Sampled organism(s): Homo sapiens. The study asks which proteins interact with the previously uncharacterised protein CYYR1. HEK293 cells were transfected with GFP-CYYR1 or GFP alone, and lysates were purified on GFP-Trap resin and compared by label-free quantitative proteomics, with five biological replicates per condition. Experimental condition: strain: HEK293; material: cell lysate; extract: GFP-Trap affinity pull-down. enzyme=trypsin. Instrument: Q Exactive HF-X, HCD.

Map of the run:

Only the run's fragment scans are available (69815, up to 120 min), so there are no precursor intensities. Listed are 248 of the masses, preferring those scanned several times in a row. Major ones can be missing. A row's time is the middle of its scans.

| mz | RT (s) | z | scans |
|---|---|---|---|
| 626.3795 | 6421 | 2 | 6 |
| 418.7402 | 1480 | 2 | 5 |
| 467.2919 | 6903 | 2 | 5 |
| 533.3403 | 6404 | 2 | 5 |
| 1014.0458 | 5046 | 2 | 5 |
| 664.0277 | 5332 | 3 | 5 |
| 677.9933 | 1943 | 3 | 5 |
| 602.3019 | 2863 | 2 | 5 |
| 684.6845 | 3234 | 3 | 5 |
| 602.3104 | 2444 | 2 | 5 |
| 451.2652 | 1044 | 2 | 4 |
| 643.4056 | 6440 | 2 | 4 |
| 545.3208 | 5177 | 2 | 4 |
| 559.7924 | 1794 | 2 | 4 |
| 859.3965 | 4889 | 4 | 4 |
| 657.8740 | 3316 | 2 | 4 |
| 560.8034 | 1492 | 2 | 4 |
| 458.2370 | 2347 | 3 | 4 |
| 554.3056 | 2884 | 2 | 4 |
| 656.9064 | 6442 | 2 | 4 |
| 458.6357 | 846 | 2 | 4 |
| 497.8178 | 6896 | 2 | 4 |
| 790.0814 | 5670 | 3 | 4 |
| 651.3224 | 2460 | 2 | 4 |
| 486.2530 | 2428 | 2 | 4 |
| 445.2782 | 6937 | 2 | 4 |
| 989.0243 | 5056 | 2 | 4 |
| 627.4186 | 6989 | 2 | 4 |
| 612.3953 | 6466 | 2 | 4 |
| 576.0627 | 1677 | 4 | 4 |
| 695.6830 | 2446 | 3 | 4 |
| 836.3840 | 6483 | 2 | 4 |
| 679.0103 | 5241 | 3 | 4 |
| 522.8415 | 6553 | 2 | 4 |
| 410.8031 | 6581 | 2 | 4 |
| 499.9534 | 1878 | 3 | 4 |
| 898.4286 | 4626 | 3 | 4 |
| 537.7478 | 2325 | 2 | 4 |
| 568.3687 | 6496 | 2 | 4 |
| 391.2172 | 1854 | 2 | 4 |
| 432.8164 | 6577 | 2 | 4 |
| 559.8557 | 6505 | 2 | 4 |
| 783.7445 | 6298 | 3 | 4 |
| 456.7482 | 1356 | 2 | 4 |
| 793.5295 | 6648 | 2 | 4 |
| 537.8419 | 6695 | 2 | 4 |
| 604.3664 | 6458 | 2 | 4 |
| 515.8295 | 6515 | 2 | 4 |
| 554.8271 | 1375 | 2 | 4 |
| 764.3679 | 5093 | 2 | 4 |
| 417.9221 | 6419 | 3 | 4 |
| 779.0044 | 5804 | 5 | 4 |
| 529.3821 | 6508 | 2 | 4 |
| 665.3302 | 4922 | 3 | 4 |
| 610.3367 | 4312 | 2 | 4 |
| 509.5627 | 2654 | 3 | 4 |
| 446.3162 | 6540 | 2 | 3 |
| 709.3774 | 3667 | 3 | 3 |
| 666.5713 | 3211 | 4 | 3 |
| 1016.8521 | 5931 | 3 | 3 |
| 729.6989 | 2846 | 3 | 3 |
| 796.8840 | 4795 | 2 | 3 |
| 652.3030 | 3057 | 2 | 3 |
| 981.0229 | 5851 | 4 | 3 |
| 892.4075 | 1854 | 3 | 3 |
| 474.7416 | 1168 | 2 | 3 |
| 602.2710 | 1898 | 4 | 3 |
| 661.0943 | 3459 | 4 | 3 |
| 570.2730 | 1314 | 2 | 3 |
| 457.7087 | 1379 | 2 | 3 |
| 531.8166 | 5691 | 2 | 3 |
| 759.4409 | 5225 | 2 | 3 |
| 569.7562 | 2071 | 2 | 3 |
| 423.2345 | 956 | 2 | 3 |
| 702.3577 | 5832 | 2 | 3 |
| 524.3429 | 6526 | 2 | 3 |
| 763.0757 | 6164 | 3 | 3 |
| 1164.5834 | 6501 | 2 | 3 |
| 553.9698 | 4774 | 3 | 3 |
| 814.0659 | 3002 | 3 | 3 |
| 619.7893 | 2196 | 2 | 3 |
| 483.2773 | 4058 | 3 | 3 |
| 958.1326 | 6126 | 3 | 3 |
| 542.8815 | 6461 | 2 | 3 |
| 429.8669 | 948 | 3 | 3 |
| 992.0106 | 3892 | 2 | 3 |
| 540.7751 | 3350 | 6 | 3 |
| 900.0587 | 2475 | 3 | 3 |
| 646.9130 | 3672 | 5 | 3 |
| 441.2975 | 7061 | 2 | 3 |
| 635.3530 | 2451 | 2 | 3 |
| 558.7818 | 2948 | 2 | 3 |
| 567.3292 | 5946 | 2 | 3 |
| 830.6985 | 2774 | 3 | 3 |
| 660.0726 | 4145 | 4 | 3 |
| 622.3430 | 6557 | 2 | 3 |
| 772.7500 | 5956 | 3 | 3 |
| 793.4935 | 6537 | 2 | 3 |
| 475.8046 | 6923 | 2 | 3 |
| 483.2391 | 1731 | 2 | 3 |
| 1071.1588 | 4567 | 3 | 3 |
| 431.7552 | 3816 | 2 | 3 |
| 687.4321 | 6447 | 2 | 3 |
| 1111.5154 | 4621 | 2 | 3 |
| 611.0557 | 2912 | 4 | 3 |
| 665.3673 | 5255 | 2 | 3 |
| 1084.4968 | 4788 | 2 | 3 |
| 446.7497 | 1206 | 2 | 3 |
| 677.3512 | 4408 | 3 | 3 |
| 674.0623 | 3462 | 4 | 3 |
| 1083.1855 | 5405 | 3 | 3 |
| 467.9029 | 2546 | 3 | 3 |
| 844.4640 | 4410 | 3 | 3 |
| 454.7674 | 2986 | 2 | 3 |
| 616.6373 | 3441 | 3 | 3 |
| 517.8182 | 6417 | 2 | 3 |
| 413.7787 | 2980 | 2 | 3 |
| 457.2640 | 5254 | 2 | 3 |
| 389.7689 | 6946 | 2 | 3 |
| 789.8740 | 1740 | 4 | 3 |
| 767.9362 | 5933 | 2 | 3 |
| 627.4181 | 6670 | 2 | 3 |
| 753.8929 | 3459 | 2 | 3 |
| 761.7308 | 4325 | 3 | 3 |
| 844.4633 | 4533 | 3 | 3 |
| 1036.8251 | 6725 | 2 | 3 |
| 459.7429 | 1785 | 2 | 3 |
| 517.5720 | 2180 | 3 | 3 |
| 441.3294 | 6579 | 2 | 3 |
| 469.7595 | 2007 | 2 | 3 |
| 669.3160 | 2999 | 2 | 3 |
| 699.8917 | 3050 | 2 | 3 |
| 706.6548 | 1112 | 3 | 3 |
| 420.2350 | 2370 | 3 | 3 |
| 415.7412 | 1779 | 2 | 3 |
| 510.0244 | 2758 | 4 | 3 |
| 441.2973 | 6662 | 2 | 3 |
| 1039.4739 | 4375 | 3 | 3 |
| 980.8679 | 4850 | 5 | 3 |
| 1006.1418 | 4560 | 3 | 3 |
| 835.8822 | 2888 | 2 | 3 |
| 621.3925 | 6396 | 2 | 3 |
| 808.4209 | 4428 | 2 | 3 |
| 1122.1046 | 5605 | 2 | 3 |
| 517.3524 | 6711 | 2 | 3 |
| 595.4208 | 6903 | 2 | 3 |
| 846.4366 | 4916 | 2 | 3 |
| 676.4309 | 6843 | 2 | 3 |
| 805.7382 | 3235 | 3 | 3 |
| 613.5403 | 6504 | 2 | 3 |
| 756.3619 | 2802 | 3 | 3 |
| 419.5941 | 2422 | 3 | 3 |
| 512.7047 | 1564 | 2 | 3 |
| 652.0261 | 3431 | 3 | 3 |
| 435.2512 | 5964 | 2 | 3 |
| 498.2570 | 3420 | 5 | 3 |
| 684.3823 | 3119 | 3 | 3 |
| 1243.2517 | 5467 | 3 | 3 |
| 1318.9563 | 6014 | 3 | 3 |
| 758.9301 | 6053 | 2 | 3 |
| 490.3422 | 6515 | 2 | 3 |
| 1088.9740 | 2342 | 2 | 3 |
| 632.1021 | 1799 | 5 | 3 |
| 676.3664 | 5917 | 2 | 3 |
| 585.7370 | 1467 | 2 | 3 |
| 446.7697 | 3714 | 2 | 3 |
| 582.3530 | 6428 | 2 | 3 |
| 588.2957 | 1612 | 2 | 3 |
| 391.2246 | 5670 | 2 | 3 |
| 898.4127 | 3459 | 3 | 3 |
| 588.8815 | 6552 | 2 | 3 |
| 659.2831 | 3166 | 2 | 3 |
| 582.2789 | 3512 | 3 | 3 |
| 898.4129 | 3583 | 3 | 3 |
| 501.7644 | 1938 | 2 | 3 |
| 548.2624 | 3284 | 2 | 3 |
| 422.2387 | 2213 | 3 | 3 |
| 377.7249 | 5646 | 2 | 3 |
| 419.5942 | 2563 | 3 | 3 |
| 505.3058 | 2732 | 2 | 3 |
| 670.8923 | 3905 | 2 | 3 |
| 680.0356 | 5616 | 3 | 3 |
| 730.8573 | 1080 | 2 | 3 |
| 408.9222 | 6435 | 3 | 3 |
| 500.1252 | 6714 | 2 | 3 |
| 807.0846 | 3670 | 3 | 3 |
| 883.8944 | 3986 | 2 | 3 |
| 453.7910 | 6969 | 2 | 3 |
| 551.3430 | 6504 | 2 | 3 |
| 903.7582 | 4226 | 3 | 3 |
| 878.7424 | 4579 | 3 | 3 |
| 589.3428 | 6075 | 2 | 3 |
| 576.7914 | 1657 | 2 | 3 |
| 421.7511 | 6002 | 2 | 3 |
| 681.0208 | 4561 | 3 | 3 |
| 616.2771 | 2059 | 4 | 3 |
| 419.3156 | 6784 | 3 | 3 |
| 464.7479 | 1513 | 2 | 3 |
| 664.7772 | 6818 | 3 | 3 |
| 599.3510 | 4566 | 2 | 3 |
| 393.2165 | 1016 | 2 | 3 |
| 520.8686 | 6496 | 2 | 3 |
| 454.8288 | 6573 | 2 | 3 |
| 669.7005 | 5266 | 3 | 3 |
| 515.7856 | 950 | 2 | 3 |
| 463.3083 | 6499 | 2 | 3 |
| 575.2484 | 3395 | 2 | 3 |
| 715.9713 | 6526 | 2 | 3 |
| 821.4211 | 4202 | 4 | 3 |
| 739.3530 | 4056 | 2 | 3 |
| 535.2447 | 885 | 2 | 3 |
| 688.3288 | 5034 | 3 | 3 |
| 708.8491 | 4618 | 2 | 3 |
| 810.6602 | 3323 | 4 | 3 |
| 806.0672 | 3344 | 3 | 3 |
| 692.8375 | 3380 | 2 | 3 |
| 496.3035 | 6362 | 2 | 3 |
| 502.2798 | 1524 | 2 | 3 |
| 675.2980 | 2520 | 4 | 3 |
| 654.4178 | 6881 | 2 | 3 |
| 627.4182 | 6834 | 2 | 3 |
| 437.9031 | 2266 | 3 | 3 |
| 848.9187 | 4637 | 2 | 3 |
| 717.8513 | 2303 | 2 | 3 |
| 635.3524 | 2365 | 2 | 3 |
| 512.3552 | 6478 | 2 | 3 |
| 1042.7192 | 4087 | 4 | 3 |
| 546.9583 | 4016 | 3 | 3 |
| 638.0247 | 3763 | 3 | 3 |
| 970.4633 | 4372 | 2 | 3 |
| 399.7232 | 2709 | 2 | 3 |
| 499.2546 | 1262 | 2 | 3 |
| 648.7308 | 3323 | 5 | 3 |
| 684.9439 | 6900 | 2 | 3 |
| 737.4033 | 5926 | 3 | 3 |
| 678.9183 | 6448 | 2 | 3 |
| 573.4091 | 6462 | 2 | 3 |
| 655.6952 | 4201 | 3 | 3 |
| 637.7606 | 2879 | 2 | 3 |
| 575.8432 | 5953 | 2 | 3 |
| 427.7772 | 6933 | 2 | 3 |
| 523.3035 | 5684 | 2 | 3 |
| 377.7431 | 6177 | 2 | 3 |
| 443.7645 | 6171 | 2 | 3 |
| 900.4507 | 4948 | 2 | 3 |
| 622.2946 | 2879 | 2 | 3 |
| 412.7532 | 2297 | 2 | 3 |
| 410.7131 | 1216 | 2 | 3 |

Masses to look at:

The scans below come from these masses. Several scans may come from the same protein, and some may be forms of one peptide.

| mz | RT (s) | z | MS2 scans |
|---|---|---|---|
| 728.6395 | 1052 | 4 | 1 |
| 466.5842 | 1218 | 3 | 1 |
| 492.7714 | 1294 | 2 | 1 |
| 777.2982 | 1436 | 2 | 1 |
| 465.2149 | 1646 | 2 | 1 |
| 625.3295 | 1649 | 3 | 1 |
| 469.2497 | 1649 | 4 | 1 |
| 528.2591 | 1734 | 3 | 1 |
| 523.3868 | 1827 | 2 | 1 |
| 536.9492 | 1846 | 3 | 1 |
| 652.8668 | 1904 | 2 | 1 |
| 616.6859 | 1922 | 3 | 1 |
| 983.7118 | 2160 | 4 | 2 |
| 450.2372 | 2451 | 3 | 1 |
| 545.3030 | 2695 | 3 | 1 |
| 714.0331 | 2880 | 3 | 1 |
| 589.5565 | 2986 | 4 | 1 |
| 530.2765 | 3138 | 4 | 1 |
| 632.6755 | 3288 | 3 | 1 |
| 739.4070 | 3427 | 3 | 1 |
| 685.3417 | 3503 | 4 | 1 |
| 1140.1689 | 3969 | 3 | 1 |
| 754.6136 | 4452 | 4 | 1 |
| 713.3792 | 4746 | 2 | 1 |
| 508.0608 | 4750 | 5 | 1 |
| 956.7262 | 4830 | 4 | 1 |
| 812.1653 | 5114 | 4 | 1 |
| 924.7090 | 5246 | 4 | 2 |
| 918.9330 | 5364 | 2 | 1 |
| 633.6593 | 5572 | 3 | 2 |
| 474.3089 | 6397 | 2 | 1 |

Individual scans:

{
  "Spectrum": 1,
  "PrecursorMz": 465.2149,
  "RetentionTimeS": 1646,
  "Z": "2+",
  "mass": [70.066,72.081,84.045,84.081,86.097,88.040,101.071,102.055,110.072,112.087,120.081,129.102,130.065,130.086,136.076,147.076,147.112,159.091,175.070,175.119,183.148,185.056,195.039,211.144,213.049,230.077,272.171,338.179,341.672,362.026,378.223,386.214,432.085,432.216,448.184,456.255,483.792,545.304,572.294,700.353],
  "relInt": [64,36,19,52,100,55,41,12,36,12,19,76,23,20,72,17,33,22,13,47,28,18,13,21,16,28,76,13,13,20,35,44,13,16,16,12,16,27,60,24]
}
Identified fragments: 175.12 [y1 +R] | 272.17 [y2 +P] | 386.21 [y3 +N] | 572.29 [y4 +W] | 700.35 [y5 +Q] | 230.08 [b2 +DN] | 213.05 [b2-NH3] | 88.04 [a1] | 70.07 [imm P] | 84.05 [imm Q-NH3] | 101.07 [imm Q] | 112.09 [imm R-NH3] | 159.09 [imm W]
First choice: DNQWNPR
ID confidence: 0.99
Protein: Protein PRRC2C (PRRC2C, Q9Y520)

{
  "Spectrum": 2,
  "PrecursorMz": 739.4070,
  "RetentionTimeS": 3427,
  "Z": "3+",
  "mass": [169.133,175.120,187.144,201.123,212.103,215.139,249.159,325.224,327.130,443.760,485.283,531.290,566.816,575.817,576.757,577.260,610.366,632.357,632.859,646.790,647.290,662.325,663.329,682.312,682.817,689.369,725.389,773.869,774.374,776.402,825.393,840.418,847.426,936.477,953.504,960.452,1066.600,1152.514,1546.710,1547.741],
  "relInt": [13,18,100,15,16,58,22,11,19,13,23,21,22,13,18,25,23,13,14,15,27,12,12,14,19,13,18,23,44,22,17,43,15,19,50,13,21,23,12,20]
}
Identified fragments: 610.37 [y6] | 725.39 [y7 +D] | 840.42 [y8 +D] | 953.50 [y9 +L] | 443.76 [b7²⁺] | 575.82 [b9²⁺ +YT] | 632.36 [b10²⁺ +I] | 936.48 [y9-NH3] | 566.82 [b9-H2O²⁺] | 249.16 [a2] | 632.86 [b10²⁺ iso1]
First choice: YIRKPIDYTILDDIGHGVK
ID confidence: 0.90
Protein: Abl interactor 2 (ABI2, Q9NYB9)

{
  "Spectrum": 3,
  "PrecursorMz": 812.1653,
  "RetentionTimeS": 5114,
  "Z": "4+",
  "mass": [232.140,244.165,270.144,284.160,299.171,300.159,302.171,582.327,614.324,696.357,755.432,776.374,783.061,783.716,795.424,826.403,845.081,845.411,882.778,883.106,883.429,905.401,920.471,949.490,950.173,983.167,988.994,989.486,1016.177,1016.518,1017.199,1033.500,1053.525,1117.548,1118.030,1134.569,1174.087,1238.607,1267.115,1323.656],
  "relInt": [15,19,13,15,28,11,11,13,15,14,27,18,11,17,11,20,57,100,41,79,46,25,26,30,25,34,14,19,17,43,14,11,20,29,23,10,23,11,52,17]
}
Identified fragments: 232.14 [y2 +GR] | 776.37 [y7] | 905.40 [y8 +E] | 1033.50 [y9 +K] | 1134.57 [y10 +T] | 988.99 [y18²⁺] | 1053.53 [y19²⁺ +E] | 1117.55 [y20²⁺ +Q] | 1174.09 [y21²⁺ +L] | 783.06 [y21³⁺] | 1238.61 [y22²⁺ +E] | 1267.12 [y23²⁺ +G] | 845.08 [y23³⁺] | 1323.66 [y24²⁺ +L] | 882.78 [y24³⁺] | 920.47 [y25³⁺ +L] | 949.49 [y26³⁺ +S] | 983.17 [y27³⁺ +T] | 1016.18 [y28³⁺ +V] | 299.17 [b3 +AQV] | 582.33 [b6-H2O] | 284.16 [int TSL-H2O] | 302.17 [int TSL] | 845.41 [y23³⁺ iso1] | 883.11 [y24³⁺ iso1] | 1016.52 [y28³⁺ iso1]
First choice: AQVTSLLGELQESQSRLEAATKECQALEGR
ID confidence: 0.99
Protein: NF-kappa-B essential modulator (IKBKG, Q9Y6K9)

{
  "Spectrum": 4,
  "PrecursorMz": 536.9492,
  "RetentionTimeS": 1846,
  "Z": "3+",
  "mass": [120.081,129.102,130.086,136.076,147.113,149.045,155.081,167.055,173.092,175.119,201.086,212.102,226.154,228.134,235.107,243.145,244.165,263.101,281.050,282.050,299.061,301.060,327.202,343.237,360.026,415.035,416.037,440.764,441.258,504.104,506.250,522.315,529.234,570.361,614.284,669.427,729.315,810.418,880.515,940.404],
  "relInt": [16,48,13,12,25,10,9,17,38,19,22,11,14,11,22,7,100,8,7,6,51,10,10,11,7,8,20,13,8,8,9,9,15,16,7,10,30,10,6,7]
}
Identified fragments: 147.11 [y1 +K] | 244.17 [y2 +P] | 343.24 [y3 +V] | 570.36 [y5 +NI] | 669.43 [y6 +V] | 880.52 [y8 +PN] | 440.76 [y8²⁺] | 201.09 [b2 +AE] | 614.28 [b6] | 729.32 [b7 +D] | 940.40 [b9 +PN] | 129.10 [y1-H2O] | 130.09 [y1-NH3] | 226.15 [y2-H2O] | 173.09 [a2] | 212.10 [int PN] | 228.13 [int NI] | 243.15 [int NK] | 327.20 [int VNI]
First choice: AENKGNDPNVNIVPK
ID confidence: 0.99
Protein: Protein PRRC2C (PRRC2C, Q9Y520)

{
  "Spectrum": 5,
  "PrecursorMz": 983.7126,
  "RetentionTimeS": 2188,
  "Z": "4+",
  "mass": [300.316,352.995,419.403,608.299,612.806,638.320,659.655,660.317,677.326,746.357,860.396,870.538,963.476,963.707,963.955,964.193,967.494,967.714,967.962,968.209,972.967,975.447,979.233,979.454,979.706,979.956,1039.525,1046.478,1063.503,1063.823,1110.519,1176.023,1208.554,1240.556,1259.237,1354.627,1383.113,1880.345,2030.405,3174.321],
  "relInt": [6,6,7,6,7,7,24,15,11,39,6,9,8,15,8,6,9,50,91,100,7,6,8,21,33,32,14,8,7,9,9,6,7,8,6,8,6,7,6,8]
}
Identified fragments: 659.66 [y17³⁺] | 1046.48 [y18²⁺ +D] | 1110.52 [y20²⁺ +GA] | 1240.56 [y22²⁺ +ME] | 860.40 [y23³⁺ +V] | 1354.63 [y24²⁺ +E] | 1383.11 [y25²⁺ +G] | 1259.24 [y34³⁺] | 746.36 [b6] | 1039.53 [b9 +PPV] | 612.81 [b11²⁺ +QG] | 677.33 [b12²⁺ +E] | 638.32 [y10-NH3²⁺] | 979.96 [y17-H2O²⁺] | 1208.55 [y22-CH4SO²⁺] | 967.71 [parent-CH4SO⁴⁺] | 979.45 [parent-NH3⁴⁺] | 608.30 [int PPVQGE] | 967.96 [parent-CH4SO⁴⁺ iso1] | 968.21 [parent-CH4SO⁴⁺ iso2] | 979.71 [parent-NH3⁴⁺ iso1]
First choice: RPQYSNPPVQGEVMEGADNQGAGEQGRPVRQNM[+15.9949]YR
ID confidence: 0.85
Runners-up: something unlisted (0.15)
Protein: Y-box-binding protein 1 (YBX1, P67809)

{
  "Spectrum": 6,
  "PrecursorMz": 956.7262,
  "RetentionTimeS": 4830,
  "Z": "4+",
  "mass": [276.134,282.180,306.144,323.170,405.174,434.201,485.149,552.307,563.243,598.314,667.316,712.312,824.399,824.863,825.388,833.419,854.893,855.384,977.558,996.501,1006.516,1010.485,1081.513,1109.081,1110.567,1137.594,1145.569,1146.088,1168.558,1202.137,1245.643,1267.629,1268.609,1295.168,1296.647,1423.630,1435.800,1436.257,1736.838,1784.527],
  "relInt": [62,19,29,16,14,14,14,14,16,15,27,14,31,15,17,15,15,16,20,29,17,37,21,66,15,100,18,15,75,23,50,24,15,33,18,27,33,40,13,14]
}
Identified fragments: 824.40 [y8] | 1010.49 [y9 +W] | 1081.51 [y10 +A] | 1168.56 [y11 +S] | 1267.63 [y12 +V] | 833.42 [y16²⁺] | 996.50 [y20²⁺] | 1109.08 [y22²⁺ +PK] | 1202.14 [y24²⁺ +SV] | 1245.64 [y25²⁺ +S] | 1295.17 [y26²⁺ +V] | 306.14 [b3 +SAF] | 434.20 [b4 +Q] | 563.24 [b5 +E] | 276.13 [int FQ] | 282.18 [int PAL] | 405.17 [int FQE]
First choice: SAFQEEDFPALVSSVPKPGTAPTSLVSAWNSSSSSKK
ID confidence: 0.90
Protein: E3 ubiquitin-protein ligase ZNF598 (ZNF598, Q86UK7)

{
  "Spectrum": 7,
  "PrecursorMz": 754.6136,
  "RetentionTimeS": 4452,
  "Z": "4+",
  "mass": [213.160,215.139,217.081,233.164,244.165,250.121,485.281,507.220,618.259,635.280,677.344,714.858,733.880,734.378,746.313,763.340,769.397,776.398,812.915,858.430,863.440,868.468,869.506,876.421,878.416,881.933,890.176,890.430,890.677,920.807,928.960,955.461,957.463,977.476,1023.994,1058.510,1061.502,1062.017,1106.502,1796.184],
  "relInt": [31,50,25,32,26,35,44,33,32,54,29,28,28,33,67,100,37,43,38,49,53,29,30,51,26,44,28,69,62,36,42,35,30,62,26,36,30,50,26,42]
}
Identified fragments: 250.12 [y2 +CK] | 507.22 [y4 +QE] | 635.28 [y5 +Q] | 763.34 [y6 +Q] | 876.42 [y7 +L] | 977.48 [y8 +T] | 1106.50 [y9 +E] | 881.93 [b15²⁺] | 955.46 [b16²⁺ +F] | 618.26 [y5-NH3] | 746.31 [y6-NH3] | 1061.50 [b18-H2O²⁺] | 215.14 [int TL] | 217.08 [int TD]
First choice: LAETTDKVKQGFWEEFETLQQQECK
ID confidence: 0.90
Protein: Tyrosine-protein phosphatase non-receptor type 11 (PTPN11, Q06124)

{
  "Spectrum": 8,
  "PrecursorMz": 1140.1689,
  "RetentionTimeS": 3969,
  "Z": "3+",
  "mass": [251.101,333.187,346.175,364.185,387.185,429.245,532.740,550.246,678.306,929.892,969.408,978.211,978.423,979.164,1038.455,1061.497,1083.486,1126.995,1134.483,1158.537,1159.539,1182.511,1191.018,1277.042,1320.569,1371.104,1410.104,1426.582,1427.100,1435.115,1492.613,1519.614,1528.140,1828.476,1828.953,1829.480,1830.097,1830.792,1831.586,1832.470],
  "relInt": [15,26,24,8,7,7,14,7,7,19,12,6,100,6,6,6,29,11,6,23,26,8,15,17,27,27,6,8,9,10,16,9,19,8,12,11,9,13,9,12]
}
Identified fragments: 333.19 [y3 +SAR] | 929.89 [y17²⁺] | 978.42 [y18²⁺ +P] | 1083.49 [y20²⁺ +PL] | 1127.00 [y21²⁺ +S] | 1191.02 [y22²⁺ +Q] | 1277.04 [y24²⁺ +GD] | 1320.57 [y25²⁺ +S] | 1371.10 [y26²⁺ +T] | 1435.12 [y27²⁺ +Q] | 1492.61 [y28²⁺ +D] | 1528.14 [y29²⁺ +A] | 251.10 [b2 +YS] | 364.19 [b3 +L] | 550.25 [b5 +AD] | 678.31 [b6 +Q] | 969.41 [y18-H2O²⁺] | 1182.51 [y22-NH3²⁺] | 1426.58 [y27-NH3²⁺] | 1519.61 [y29-NH3²⁺] | 346.18 [b3-H2O] | 1134.48 [parent-NH3³⁺] | 387.19 [int SLAD]
First choice: YSLADQTSGDQSPLPPCTPTPPCAEM[+15.9949]RED[-18.0106]SAR
ID confidence: 0.10
Runners-up: YSLADQTSGDQSPLPPCTPTPPCAE[-18.0106]M[+15.9949]REDSAR (0.05); YSLADQTSGDQSPLPPCTPTPPCAEM[+15.9949]RE[-18.0106]DSAR (0.05); YSLADQTSGDQSPLPPCT[-18.0106]PTPPCAEM[+15.9949]REDSAR (0.05); something unlisted (0.75)
Positional isomers that this scan does not fully resolve.
Protein: Tyrosine-protein phosphatase non-receptor type 11 (PTPN11, Q06124), if the peptide is right

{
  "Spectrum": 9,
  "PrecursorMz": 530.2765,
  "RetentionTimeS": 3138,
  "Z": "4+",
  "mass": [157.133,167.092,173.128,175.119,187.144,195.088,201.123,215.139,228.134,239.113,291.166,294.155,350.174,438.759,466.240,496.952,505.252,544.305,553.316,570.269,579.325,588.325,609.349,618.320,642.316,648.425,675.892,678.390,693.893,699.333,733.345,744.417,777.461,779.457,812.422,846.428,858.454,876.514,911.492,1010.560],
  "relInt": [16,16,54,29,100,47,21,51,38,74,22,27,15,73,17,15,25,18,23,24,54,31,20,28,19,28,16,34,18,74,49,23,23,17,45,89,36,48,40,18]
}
Identified fragments: no assignments
First choice: no reliable match

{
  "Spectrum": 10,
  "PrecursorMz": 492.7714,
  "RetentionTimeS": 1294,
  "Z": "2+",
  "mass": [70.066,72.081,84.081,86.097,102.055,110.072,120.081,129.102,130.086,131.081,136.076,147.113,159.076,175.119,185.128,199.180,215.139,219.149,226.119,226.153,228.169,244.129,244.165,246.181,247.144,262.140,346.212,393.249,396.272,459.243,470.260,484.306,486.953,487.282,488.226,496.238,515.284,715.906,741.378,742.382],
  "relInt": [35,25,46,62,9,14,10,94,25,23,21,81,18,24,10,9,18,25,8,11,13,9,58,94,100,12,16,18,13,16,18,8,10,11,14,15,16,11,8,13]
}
Identified fragments: 147.11 [y1 +K] | 244.17 [y2 +P] | 470.26 [y4 +PE] | 159.08 [b2 +SA] | 515.28 [b5 +DKI] | 741.38 [b7 +PE] | 129.10 [y1-H2O] | 130.09 [y1-NH3] | 226.15 [y2-H2O] | 131.08 [a2] | 70.07 [imm P] | 84.08 [imm K-NH3] | 86.10 [imm L/I] | 102.06 [imm E]
First choice: SADKIPEPK
ID confidence: 0.99
Protein: Protein PRRC2C (PRRC2C, Q9Y520)

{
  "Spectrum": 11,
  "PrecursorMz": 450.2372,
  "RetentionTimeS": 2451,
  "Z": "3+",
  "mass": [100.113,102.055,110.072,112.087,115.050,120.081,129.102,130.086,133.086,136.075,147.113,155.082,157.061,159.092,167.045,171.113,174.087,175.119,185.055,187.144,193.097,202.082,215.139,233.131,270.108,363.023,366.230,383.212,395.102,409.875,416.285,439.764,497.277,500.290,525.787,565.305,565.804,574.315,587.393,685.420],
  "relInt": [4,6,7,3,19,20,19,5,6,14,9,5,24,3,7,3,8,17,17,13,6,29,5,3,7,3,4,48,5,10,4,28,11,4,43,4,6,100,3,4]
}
Identified fragments: 175.12 [y1 +R] | 366.23 [y6²⁺] | 439.76 [y7²⁺ +F] | 497.28 [y8²⁺ +D] | 525.79 [y9²⁺ +G] | 574.32 [y10²⁺ +P] | 383.21 [y10³⁺] | 202.08 [b2 +SN] | 500.29 [y4-NH3] | 565.31 [y10-H2O²⁺] | 565.80 [y10-NH3²⁺] | 185.06 [b2-NH3] | 174.09 [a2] | 155.08 [int PG] | 187.14 [int TL-CO] | 215.14 [int TL] | 270.11 [int PGD] | 112.09 [imm R-NH3] | 120.08 [imm F]
First choice: SNPGDFTLSVRR
ID confidence: 0.99
Protein: Tyrosine-protein phosphatase non-receptor type 11 (PTPN11, Q06124)

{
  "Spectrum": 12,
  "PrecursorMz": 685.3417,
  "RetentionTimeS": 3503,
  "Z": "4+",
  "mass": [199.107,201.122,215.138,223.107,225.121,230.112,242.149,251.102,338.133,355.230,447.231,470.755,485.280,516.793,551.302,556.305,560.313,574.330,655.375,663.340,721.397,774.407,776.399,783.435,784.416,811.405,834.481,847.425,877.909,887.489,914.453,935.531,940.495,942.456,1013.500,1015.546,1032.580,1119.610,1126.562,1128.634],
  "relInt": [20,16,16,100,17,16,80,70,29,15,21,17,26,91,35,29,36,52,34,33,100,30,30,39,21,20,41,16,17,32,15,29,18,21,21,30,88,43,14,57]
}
Identified fragments: 447.23 [y4] | 560.31 [y5 +L] | 811.41 [y7 +NH] | 942.46 [y8 +M] | 1013.50 [y9 +A] | 1126.56 [y10 +L] | 663.34 [y12²⁺ +AQ] | 556.31 [b5] | 655.38 [b6 +V] | 783.44 [b7 +Q]
First choice: KENALVQMADANQAQLAMNHLSGQR
ID confidence: 0.90
Protein: Polypyrimidine tract-binding protein 3 (PTBP3, O95758)
Probable co-eluting peptide: SYSPTLFAQTVR, charge 2, m/z 685.36; its peaks: 251.10 [b2] | 338.13 [b3] | 574.33 [y5] | 721.40 [y6] | 834.48 [y7] | 935.53 [y8] | 1032.58 [y9] | 1119.61 [y10]

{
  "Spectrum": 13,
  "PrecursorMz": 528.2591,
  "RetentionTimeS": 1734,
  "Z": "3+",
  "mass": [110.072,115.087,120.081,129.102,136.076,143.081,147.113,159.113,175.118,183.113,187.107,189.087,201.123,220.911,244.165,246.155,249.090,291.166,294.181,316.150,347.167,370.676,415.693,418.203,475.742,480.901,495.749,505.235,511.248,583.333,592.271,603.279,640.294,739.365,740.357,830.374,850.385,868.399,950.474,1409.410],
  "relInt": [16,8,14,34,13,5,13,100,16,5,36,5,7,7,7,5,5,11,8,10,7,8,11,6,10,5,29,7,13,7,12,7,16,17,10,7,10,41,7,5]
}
Identified fragments: 175.12 [y1 +R] | 246.16 [y2 +A] | 603.28 [y6] | 740.36 [y7 +H] | 370.68 [y7²⁺] | 950.47 [y9 +PI] | 475.74 [y9²⁺] | 480.90 [y13³⁺] | 143.08 [b2 +AA] | 115.09 [a2] | 110.07 [imm H]
First choice: AATM[+15.9949]EIPIHGNGEAR
ID confidence: 0.90
Protein: Arfaptin-2 (ARFIP2, P53365)

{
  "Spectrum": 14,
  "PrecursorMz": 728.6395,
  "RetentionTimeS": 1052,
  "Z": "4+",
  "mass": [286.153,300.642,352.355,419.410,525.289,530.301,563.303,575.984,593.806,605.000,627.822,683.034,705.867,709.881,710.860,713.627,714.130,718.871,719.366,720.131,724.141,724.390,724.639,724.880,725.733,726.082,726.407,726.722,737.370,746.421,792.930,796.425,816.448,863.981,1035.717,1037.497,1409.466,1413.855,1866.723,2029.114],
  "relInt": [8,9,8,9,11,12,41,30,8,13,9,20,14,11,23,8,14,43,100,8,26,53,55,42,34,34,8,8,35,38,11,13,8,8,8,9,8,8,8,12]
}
Identified fragments: 525.29 [y4] | 737.37 [y6 +PD] | 593.81 [y10²⁺] | 710.86 [y12²⁺ +PH] | 286.15 [b2 +RE] | 746.42 [b12²⁺] | 530.30 [b13³⁺ +P] | 575.98 [b14³⁺ +H] | 605.00 [b15³⁺ +S] | 683.03 [b17³⁺ +SF] | 725.73 [b18³⁺ +K] | 796.43 [b20³⁺ +PD] | 719.37 [y6-H2O] | 724.14 [parent-H2O⁴⁺] | 724.39 [parent-NH3⁴⁺] | 724.64 [parent-NH3⁴⁺ iso1]
First choice: REERPENKKPVKPHSSFKPDNHVR
ID confidence: 0.90
Protein: Protein PRRC2C (PRRC2C, Q9Y520)

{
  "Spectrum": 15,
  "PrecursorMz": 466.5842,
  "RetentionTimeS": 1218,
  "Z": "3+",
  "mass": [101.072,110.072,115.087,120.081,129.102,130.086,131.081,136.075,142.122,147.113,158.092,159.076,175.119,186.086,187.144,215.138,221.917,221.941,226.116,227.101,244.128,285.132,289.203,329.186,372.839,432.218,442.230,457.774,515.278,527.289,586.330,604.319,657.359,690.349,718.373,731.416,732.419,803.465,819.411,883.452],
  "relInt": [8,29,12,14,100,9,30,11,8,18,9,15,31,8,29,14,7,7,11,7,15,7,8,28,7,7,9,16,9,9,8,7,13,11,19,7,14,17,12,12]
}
Relative to scan 10, the neutral mass is about 413.20 Da heavier. Shared peaks include scan 10's b2 and b5. Moved by the same mass: scan 10's y2 to 657.36 (y5 here), y4 to 883.45 (y7 here).
Identified fragments: 175.12 [y1 +R] | 432.22 [y3 +EQ] | 657.36 [y5 +PK] | 329.19 [y5²⁺] | 883.45 [y7 +PE] | 442.23 [y7²⁺] | 159.08 [b2 +SA] | 515.28 [b5 +DKI] | 158.09 [y1-NH3] | 131.08 [a2] | 101.07 [imm Q]
First choice: SADKIPEPKEQR
ID confidence: 0.90
Protein: Protein PRRC2C (PRRC2C, Q9Y520)

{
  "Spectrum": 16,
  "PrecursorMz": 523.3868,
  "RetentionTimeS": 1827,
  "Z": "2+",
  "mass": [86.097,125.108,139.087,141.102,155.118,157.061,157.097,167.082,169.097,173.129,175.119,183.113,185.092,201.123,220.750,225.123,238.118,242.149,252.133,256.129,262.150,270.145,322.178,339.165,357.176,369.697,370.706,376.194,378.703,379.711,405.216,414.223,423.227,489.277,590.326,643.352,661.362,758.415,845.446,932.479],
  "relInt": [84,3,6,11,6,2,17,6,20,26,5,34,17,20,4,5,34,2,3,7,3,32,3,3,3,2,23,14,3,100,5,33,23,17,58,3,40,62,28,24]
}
Identified fragments: no assignments
First choice: no peptide assigned
Several fragments fit a peptide of similar m/z: LSSPATLNSR, charge 2, m/z 523.28; its peaks: 175.12 [y1] | 201.12 [b2] | 262.15 [y2] | 376.19 [y3] | 489.28 [y4] | 590.33 [y5] | 661.36 [y6] | 758.42 [y7] | 845.45 [y8] | 932.48 [y9]

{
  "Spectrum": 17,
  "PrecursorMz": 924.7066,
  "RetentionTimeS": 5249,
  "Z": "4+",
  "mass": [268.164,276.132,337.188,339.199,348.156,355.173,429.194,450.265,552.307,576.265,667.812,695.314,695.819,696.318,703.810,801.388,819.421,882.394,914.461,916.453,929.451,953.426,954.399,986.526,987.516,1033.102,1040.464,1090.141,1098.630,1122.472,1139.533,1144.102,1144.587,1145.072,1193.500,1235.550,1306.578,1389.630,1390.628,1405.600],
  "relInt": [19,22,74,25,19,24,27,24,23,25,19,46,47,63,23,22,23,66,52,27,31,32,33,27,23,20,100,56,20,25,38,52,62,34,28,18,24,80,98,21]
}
Relative to scan 6, this peptide measures about 128.08 Da lighter. Shifted by that mass: scan 6's y8 to 696.32 (y7 here), y9 to 882.39 (y8 here), y10 to 953.43 (y9 here), y11 to 1040.46 (y10 here), y12 to 1139.53 (y11 here).
Identified fragments: 696.32 [y7] | 882.39 [y8 +W] | 953.43 [y9 +A] | 1040.46 [y10 +S] | 1139.53 [y11 +V] | 954.40 [b8] | 1122.47 [b10 +PA] | 1235.55 [b11 +L] | 987.52 [y20-H2O²⁺]
First choice: SAFQEEDFPALVSSVPKPGTAPTSLVSAWNSSSSSK
ID confidence: 0.60
Runners-up: something unlisted (0.40)
Protein: E3 ubiquitin-protein ligase ZNF598 (ZNF598, Q86UK7), if the peptide is right

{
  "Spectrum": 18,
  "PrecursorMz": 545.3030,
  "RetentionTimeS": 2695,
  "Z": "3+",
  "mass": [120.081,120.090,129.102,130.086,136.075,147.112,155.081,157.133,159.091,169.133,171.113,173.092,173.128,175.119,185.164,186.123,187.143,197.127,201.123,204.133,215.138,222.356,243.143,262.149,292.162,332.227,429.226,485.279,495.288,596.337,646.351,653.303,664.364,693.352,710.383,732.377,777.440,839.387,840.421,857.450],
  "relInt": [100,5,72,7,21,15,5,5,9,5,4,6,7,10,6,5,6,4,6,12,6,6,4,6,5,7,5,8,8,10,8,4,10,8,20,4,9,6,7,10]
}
Identified fragments: 147.11 [y1 +K] | 204.13 [y2 +G] | 332.23 [y3 +K] | 495.29 [y4 +Y] | 596.34 [y5 +T] | 710.38 [y6 +N] | 857.45 [y7 +F] | 429.23 [y7²⁺] | 292.16 [b2 +KY] | 664.36 [b6] | 777.44 [b7 +L] | 129.10 [y1-H2O] | 130.09 [y1-NH3] | 186.12 [y2-H2O] | 693.35 [y6-NH3] | 840.42 [y7-NH3] | 646.35 [b6-H2O] | 155.08 [int AT-H2O] | 173.09 [int AT] | 173.13 [int LS-CO] | 187.14 [int TL-CO] | 197.13 [int TL-H2O] | 201.12 [int LS] | 215.14 [int TL] | 120.08 [imm F] | 136.08 [imm Y]
First choice: KYATLSLFNTYKGK
ID confidence: 0.99
Protein: Protein PRRC2C (PRRC2C, Q9Y520)

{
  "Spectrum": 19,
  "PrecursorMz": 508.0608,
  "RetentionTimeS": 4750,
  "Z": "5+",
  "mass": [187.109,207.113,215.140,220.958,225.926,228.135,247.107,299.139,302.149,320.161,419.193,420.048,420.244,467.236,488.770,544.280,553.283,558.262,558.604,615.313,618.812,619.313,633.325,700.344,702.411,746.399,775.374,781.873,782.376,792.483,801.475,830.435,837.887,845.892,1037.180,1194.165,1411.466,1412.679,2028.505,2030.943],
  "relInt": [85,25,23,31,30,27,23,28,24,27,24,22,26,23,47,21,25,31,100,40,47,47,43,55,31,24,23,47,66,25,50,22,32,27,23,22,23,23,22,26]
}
Identified fragments: 702.41 [y6] | 420.24 [y7²⁺ +H] | 488.77 [y8²⁺ +H] | 553.28 [y9²⁺ +E] | 618.81 [y10²⁺ +M] | 700.34 [y11²⁺ +Y] | 467.24 [y11³⁺] | 781.87 [y12²⁺ +Y] | 845.89 [y13²⁺ +Q] | 320.16 [b3 +FAT] | 633.33 [b6 +LAE] | 746.40 [b7 +L] | 544.28 [y9-H2O²⁺] | 302.15 [b3-H2O] | 615.31 [b6-H2O] | 1412.68 [b12-H2O] | 619.31 [y10²⁺ iso1] | 782.38 [y12²⁺ iso1]
First choice: FATLAELVQYYMEHHGQLKEK selected as M+1
ID confidence: 0.99
Protein: Tyrosine-protein phosphatase non-receptor type 11 (PTPN11, Q06124)

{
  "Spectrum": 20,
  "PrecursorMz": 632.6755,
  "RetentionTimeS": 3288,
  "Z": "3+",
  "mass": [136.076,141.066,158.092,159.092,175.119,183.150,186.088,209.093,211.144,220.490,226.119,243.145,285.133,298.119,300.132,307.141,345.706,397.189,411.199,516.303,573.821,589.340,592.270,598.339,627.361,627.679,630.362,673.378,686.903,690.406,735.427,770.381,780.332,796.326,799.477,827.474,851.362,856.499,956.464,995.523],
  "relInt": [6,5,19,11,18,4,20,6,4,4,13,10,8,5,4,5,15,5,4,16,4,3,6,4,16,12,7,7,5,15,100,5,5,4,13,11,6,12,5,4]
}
Identified fragments: 827.47 [y7] | 285.13 [b2 +FH] | 770.38 [b7] | 956.46 [b8 +W] | 159.09 [imm W]
First choice: FHLATAEWIAEPVRQK
ID confidence: 0.90
Protein: Large ribosomal subunit protein mL62 (MRPL58, Q14197)

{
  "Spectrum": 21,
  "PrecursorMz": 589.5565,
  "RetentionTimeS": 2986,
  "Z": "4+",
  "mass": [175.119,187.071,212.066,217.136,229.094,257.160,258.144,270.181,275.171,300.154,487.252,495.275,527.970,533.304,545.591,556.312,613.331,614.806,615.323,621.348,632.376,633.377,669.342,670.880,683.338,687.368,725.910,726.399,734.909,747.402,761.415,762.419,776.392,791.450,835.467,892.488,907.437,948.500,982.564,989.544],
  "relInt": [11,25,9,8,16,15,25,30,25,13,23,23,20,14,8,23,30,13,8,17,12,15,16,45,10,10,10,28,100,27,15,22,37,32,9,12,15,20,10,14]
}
Identified fragments: 175.12 [y1 +R] | 835.47 [y7] | 892.49 [y8 +G] | 989.54 [y9 +P] | 495.28 [y9²⁺] | 614.81 [b11²⁺] | 683.34 [b12²⁺ +H] | 545.59 [b15³⁺ +PGD] | 257.16 [y2-NH3]
First choice: HGSFLVRESQSHPGDFVLSVR selected as M+1
ID confidence: 0.90
Protein: Tyrosine-protein phosphatase non-receptor type 11 (PTPN11, Q06124)

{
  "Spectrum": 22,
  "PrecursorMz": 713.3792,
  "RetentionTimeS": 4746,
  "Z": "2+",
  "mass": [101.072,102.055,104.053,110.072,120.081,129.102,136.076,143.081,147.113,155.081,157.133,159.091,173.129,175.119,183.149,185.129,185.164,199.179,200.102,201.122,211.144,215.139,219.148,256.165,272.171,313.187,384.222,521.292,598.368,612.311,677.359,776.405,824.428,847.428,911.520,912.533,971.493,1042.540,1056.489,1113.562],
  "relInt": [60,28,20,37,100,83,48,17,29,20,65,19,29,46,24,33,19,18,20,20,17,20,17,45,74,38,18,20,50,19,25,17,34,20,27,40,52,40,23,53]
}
Identified fragments: 147.11 [y1 +K] | 1042.54 [y9] | 1113.56 [y10 +A] | 200.10 [b3 +AGA] | 313.19 [b4 +I] | 384.22 [b5 +A] | 129.10 [y1-H2O] | 101.07 [a2] | 256.17 [int AIA] | 104.05 [imm M] | 120.08 [imm F]
First choice: AGAIASRMSFSSLK
ID confidence: 0.90
Protein: Merlin (NF2, P35240)

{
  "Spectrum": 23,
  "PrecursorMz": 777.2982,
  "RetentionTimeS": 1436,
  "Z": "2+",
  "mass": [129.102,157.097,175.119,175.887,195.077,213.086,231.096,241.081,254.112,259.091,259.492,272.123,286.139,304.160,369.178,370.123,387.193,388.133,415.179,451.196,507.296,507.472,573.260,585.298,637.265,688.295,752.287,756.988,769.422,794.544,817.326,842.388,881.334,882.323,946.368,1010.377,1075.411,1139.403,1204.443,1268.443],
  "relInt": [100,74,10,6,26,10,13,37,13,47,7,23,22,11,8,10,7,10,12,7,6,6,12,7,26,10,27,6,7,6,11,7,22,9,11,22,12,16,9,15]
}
Identified fragments: 304.16 [y2 +RE] | 451.20 [y3 +M[+15.9949]] | 637.27 [y5 +GE] | 752.29 [y6 +D] | 881.33 [y7 +E] | 1010.38 [y8 +E] | 1139.40 [y9 +E] | 1268.44 [y10 +E] | 157.10 [b2 +GV] | 286.14 [b3 +E] | 415.18 [b4 +E] | 573.26 [y5-CH4SO] | 817.33 [y7-CH4SO] | 946.37 [y8-CH4SO] | 1075.41 [y9-CH4SO] | 129.10 [a2] | 231.10 [int EE-CO] | 241.08 [int EE-H2O] | 259.09 [int EE] | 370.12 [int EEE-H2O] | 388.13 [int EEE]
First choice: GVEEEEEDGEM[+15.9949]RE
ID confidence: 0.99
Protein: Small nuclear ribonucleoprotein F (SNRPF, P62306)

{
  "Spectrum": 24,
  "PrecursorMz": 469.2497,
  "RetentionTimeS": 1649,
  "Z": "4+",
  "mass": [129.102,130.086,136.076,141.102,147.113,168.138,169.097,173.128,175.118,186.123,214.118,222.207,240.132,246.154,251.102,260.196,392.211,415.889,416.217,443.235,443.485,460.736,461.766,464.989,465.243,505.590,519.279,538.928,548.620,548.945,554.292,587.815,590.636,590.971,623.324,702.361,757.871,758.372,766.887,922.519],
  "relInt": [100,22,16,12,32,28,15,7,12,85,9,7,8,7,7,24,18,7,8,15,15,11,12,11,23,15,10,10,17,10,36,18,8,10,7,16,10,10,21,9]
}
Identified fragments: 147.11 [y1 +K] | 260.20 [y2 +L] | 922.52 [y7] | 461.77 [y7²⁺] | 519.28 [y8²⁺ +D] | 587.82 [y9²⁺ +H] | 392.21 [y9³⁺] | 623.32 [y10²⁺ +A] | 415.89 [y10³⁺] | 702.36 [y12²⁺ +SA] | 766.89 [y13²⁺ +E] | 554.29 [y14³⁺ +K] | 214.12 [b2 +NV] | 538.93 [b14³⁺] | 129.10 [y1-H2O] | 130.09 [y1-NH3] | 757.87 [y13-H2O²⁺] | 758.37 [y13-NH3²⁺] | 186.12 [a2] | 464.99 [parent-NH3⁴⁺] | 136.08 [imm Y] | 465.24 [parent-NH3⁴⁺ iso1]
First choice: NVKESAAHDYTLRELK
ID confidence: 0.99
Protein: Tyrosine-protein phosphatase non-receptor type 11 (PTPN11, Q06124)

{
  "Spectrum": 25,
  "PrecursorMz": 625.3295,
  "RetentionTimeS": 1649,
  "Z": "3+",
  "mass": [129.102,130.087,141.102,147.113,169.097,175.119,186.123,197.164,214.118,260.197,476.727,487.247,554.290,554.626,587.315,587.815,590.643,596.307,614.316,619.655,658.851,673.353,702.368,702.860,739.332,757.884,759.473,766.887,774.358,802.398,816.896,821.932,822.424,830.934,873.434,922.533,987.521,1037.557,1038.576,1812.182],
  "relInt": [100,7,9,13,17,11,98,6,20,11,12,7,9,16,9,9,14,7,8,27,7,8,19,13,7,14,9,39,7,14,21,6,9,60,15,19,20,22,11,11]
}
Same neutral mass as scan 24, at another charge and at about the same time. Shared peaks include that scan's b2, y1, y2, y7, y9²⁺, y12²⁺, y13²⁺ and y14³⁺.
Identified fragments: 147.11 [y1 +K] | 260.20 [y2 +L] | 759.47 [y6] | 922.53 [y7 +Y] | 1037.56 [y8 +D] | 587.82 [y9²⁺ +H] | 658.85 [y11²⁺ +AA] | 702.37 [y12²⁺ +S] | 766.89 [y13²⁺ +E] | 830.93 [y14²⁺ +K] | 554.29 [y14³⁺] | 587.32 [y15³⁺ +V] | 214.12 [b2 +NV] | 476.73 [b9²⁺] | 129.10 [y1-H2O] | 130.09 [y1-NH3] | 757.88 [y13-H2O²⁺] | 821.93 [y14-H2O²⁺] | 822.42 [y14-NH3²⁺] | 186.12 [a2] | 619.66 [parent-NH3³⁺] | 554.63 [y14³⁺ iso1]
First choice: NVKESAAHDYTLRELK
ID confidence: 0.99
Protein: Tyrosine-protein phosphatase non-receptor type 11 (PTPN11, Q06124)

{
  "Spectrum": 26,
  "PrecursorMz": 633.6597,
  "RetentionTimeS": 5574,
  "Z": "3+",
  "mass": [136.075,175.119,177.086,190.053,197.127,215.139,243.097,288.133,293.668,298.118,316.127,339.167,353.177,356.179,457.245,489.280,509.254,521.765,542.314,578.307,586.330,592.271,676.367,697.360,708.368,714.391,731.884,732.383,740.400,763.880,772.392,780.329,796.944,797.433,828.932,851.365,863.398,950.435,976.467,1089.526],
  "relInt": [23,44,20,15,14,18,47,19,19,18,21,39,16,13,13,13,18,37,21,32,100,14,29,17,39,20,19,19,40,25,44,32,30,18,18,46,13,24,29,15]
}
Identified fragments: 175.12 [y1 +R] | 542.31 [y5] | 457.25 [y8²⁺ +EEI] | 521.77 [y9²⁺ +E] | 578.31 [y10²⁺ +L] | 708.37 [y12²⁺ +M[+15.9949]L] | 772.39 [y13²⁺ +Q] | 828.93 [y14²⁺ +L] | 243.10 [b2 +[+42.0106]-AE] | 356.18 [b3 +L] | 676.37 [y12-CH4SO²⁺] | 740.40 [y13-CH4SO²⁺] | 763.88 [y13-NH3²⁺]
First choice: [+42.0106]-AELQM[+15.9949]LLEEEIPGGRR
ID confidence: 0.99
Protein: Abl interactor 2 (ABI2, Q9NYB9)

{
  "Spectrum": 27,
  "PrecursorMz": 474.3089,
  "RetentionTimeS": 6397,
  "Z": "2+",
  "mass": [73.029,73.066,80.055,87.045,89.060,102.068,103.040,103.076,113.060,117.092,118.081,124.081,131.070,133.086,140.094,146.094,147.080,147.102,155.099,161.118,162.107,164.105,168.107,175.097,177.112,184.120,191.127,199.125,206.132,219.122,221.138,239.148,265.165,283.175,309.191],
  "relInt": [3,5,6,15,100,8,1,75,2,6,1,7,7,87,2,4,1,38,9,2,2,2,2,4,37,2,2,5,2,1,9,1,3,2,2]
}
Identified fragments: no assignments
First choice: no peptide assigned

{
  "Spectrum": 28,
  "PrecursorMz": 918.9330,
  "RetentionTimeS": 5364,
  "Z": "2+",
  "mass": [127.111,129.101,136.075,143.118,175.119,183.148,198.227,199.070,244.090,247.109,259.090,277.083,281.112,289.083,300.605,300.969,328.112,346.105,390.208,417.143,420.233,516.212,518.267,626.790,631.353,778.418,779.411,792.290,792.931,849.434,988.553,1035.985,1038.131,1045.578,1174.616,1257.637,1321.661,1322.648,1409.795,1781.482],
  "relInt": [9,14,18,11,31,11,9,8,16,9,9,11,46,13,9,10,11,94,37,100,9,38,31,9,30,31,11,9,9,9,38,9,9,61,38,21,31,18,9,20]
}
Identified fragments: 175.12 [y1 +R] | 390.21 [y3 +SQ] | 518.27 [y4 +Q] | 631.35 [y5 +L] | 778.42 [y6 +F] | 988.55 [y8 +PL] | 1045.58 [y9 +G] | 1174.62 [y10 +E] | 1321.66 [y11 +M[+15.9949]] | 289.08 [b2 +[+42.0106]-MD] | 346.11 [b3 +G] | 417.14 [b4 +A] | 516.21 [b5 +V] | 792.29 [b7 +M[+15.9949]E] | 244.09 [int DGA] | 247.11 [int VM[+15.9949]] | 277.08 [int M[+15.9949]E]
First choice: [+42.0106]-MDGAVM[+15.9949]EGPLFLQSQR
ID confidence: 0.99
Protein: Docking protein 1 (DOK1, Q99704)

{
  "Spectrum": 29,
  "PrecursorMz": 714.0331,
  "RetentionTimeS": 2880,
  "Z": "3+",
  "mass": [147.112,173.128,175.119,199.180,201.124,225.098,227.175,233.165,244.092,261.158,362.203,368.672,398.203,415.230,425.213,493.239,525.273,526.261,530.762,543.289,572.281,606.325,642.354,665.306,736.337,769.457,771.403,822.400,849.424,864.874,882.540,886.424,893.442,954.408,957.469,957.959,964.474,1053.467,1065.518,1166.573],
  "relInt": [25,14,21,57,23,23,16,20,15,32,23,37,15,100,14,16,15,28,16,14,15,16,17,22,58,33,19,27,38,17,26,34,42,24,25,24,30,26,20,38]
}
Identified fragments: 147.11 [y1 +K] | 415.23 [y4 +PNG] | 543.29 [y5 +Q] | 642.35 [y6 +V] | 771.40 [y7 +E] | 886.42 [y8 +D] | 957.47 [y17²⁺] | 227.18 [b2 +LL] | 769.46 [b7] | 882.54 [b8 +L] | 398.20 [y4-NH3] | 526.26 [y5-NH3] | 199.18 [a2]
First choice: LLGTREVLNEEDEVQPNGK
ID confidence: 0.99
Protein: Fatty acid CoA ligase Acsl3 (ACSL3, O95573)
Probable co-eluting peptide: HSPAGSQALQTTAASELMSQK, charge 3, m/z 715.02; its peaks: 225.10 [b2] | 362.20 [y3] | 606.33 [y5] | 736.34 [b8] | 822.40 [y7] | 849.42 [b9] | 893.44 [y8] | 964.47 [y9] | 1065.52 [y10] | 1166.57 [y11]

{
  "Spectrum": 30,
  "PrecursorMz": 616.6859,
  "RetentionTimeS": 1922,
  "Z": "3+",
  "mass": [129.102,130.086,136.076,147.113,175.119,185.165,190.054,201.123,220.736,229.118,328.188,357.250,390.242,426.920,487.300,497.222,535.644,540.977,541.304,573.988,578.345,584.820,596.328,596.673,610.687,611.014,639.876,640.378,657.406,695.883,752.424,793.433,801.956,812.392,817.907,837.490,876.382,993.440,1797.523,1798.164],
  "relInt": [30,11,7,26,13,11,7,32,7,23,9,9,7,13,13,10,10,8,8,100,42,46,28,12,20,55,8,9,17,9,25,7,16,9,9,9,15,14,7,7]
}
Identified fragments: 147.11 [y1 +K] | 657.41 [y6] | 639.88 [y11²⁺] | 578.35 [y15³⁺] | 229.12 [b2 +DL] | 328.19 [b3 +V] | 596.33 [b10²⁺] | 129.10 [y1-H2O] | 130.09 [y1-NH3] | 640.38 [y6-NH3] | 695.88 [y12-NH3²⁺] | 752.42 [y13-NH3²⁺] | 801.96 [y14-NH3²⁺] | 793.43 [b14-NH3²⁺] | 201.12 [a2] | 610.69 [parent-H2O³⁺] | 611.01 [parent-NH3³⁺]
First choice: DLVIERPRPDSRPAVK
ID confidence: 0.90
Protein: Protein PRRC2C (PRRC2C, Q9Y520)

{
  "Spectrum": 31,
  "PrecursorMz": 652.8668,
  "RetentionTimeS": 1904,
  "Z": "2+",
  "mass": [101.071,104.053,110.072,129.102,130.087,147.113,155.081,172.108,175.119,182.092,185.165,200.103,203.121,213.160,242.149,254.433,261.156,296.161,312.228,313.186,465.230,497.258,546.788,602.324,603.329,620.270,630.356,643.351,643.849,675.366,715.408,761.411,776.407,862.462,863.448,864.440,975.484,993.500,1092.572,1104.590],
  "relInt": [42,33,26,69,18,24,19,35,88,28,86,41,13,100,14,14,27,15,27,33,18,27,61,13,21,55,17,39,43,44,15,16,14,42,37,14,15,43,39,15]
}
Identified fragments: 175.12 [y1 +R] | 761.41 [y6] | 862.46 [y7 +T] | 993.50 [y8 +M] | 497.26 [y8²⁺] | 1092.57 [y9 +V] | 546.79 [y9²⁺] | 603.33 [y10²⁺ +I] | 213.16 [b2 +VI] | 312.23 [b3 +V] | 975.48 [y8-H2O] | 185.17 [a2] | 104.05 [imm M]
First choice: VIVMTTKEVER
ID confidence: 0.98
Protein: Tyrosine-protein phosphatase non-receptor type 11 (PTPN11, Q06124)
Probable co-eluting peptide: QALQSTPLGSSSK, charge 2, m/z 652.35; its peaks: 147.11 [y1] | 200.10 [b2] | 313.19 [b3] | 465.23 [y5] | 675.37 [y7] | 863.45 [y9] | 1104.59 [y11]

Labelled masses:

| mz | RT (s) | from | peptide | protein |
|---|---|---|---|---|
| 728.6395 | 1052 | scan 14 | REERPENKKPVKPHSSFKPDNHVR | PRRC2C |
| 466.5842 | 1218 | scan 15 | SADKIPEPKEQR | PRRC2C |
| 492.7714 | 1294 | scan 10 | SADKIPEPK | PRRC2C |
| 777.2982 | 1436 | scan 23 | GVEEEEEDGEM[+15.9949]RE | SNRPF |
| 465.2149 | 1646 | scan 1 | DNQWNPR | PRRC2C |
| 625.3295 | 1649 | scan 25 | NVKESAAHDYTLRELK | PTPN11 |
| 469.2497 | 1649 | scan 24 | NVKESAAHDYTLRELK | PTPN11 |
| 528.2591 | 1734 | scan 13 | AATM[+15.9949]EIPIHGNGEAR | ARFIP2 |
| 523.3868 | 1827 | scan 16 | unknown | - |
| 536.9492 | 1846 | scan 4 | AENKGNDPNVNIVPK | PRRC2C |
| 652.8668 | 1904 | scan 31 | VIVMTTKEVER | PTPN11 |
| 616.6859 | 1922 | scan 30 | DLVIERPRPDSRPAVK | PRRC2C |
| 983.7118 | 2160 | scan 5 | RPQYSNPPVQGEVMEGADNQGAGEQGRPVRQNM[+15.9949]YR | YBX1 |
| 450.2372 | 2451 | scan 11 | SNPGDFTLSVRR | PTPN11 |
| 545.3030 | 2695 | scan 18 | KYATLSLFNTYKGK | PRRC2C |
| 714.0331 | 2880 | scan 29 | LLGTREVLNEEDEVQPNGK | ACSL3 |
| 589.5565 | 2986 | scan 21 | HGSFLVRESQSHPGDFVLSVR selected as M+1 | PTPN11 |
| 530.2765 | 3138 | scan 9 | unknown | - |
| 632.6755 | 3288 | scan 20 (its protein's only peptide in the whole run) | FHLATAEWIAEPVRQK | MRPL58 (rests on one peptide) |
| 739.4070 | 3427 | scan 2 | YIRKPIDYTILDDIGHGVK | ABI2 |
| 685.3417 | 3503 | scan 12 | KENALVQMADANQAQLAMNHLSGQR | PTBP3 |
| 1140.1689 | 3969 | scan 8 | YSLADQTSGDQSPLPPCTPTPPCAEM[+15.9949]RED[-18.0106]SAR (only a guess) | PTPN11, if the peptide is right |
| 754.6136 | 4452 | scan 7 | LAETTDKVKQGFWEEFETLQQQECK | PTPN11 |
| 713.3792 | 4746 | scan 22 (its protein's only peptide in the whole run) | AGAIASRMSFSSLK | NF2 (rests on one peptide) |
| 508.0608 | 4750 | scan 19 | FATLAELVQYYMEHHGQLKEK selected as M+1 | PTPN11 |
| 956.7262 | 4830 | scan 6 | SAFQEEDFPALVSSVPKPGTAPTSLVSAWNSSSSSKK | ZNF598 |
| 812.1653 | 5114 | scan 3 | AQVTSLLGELQESQSRLEAATKECQALEGR | IKBKG |
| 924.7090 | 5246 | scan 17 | SAFQEEDFPALVSSVPKPGTAPTSLVSAWNSSSSSK (uncertain) | ZNF598, if the peptide is right |
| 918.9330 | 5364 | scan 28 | [+42.0106]-MDGAVM[+15.9949]EGPLFLQSQR | DOK1 |
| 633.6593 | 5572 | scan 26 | [+42.0106]-AELQM[+15.9949]LLEEEIPGGRR | ABI2 |
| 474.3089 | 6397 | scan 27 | unknown | - |

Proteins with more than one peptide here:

- Scans 1, 4, 10, 14, 15, 18 and 30: 7 peptides of Protein PRRC2C (PRRC2C, Q9Y520). These scans cover residues 16-29, 65-79, 1145-1160, 1289-1312, 1372-1378 and 2076-2087 of its 2896 residues.
- Scans 2 and 26: 2 peptides of Abl interactor 2 (ABI2, Q9NYB9). These scans cover residues 2-17 and 136-154 of its 513 residues.
- Scans 7, 11, 19, 21, 24, 25 and 31: 6 peptides of Tyrosine-protein phosphatase non-receptor type 11 (PTPN11, Q06124). These scans cover residues 36-47, 71-91, 132-152, 236-260, 352-362 and 387-402 of its 593 residues. Scan 8 may belong here too.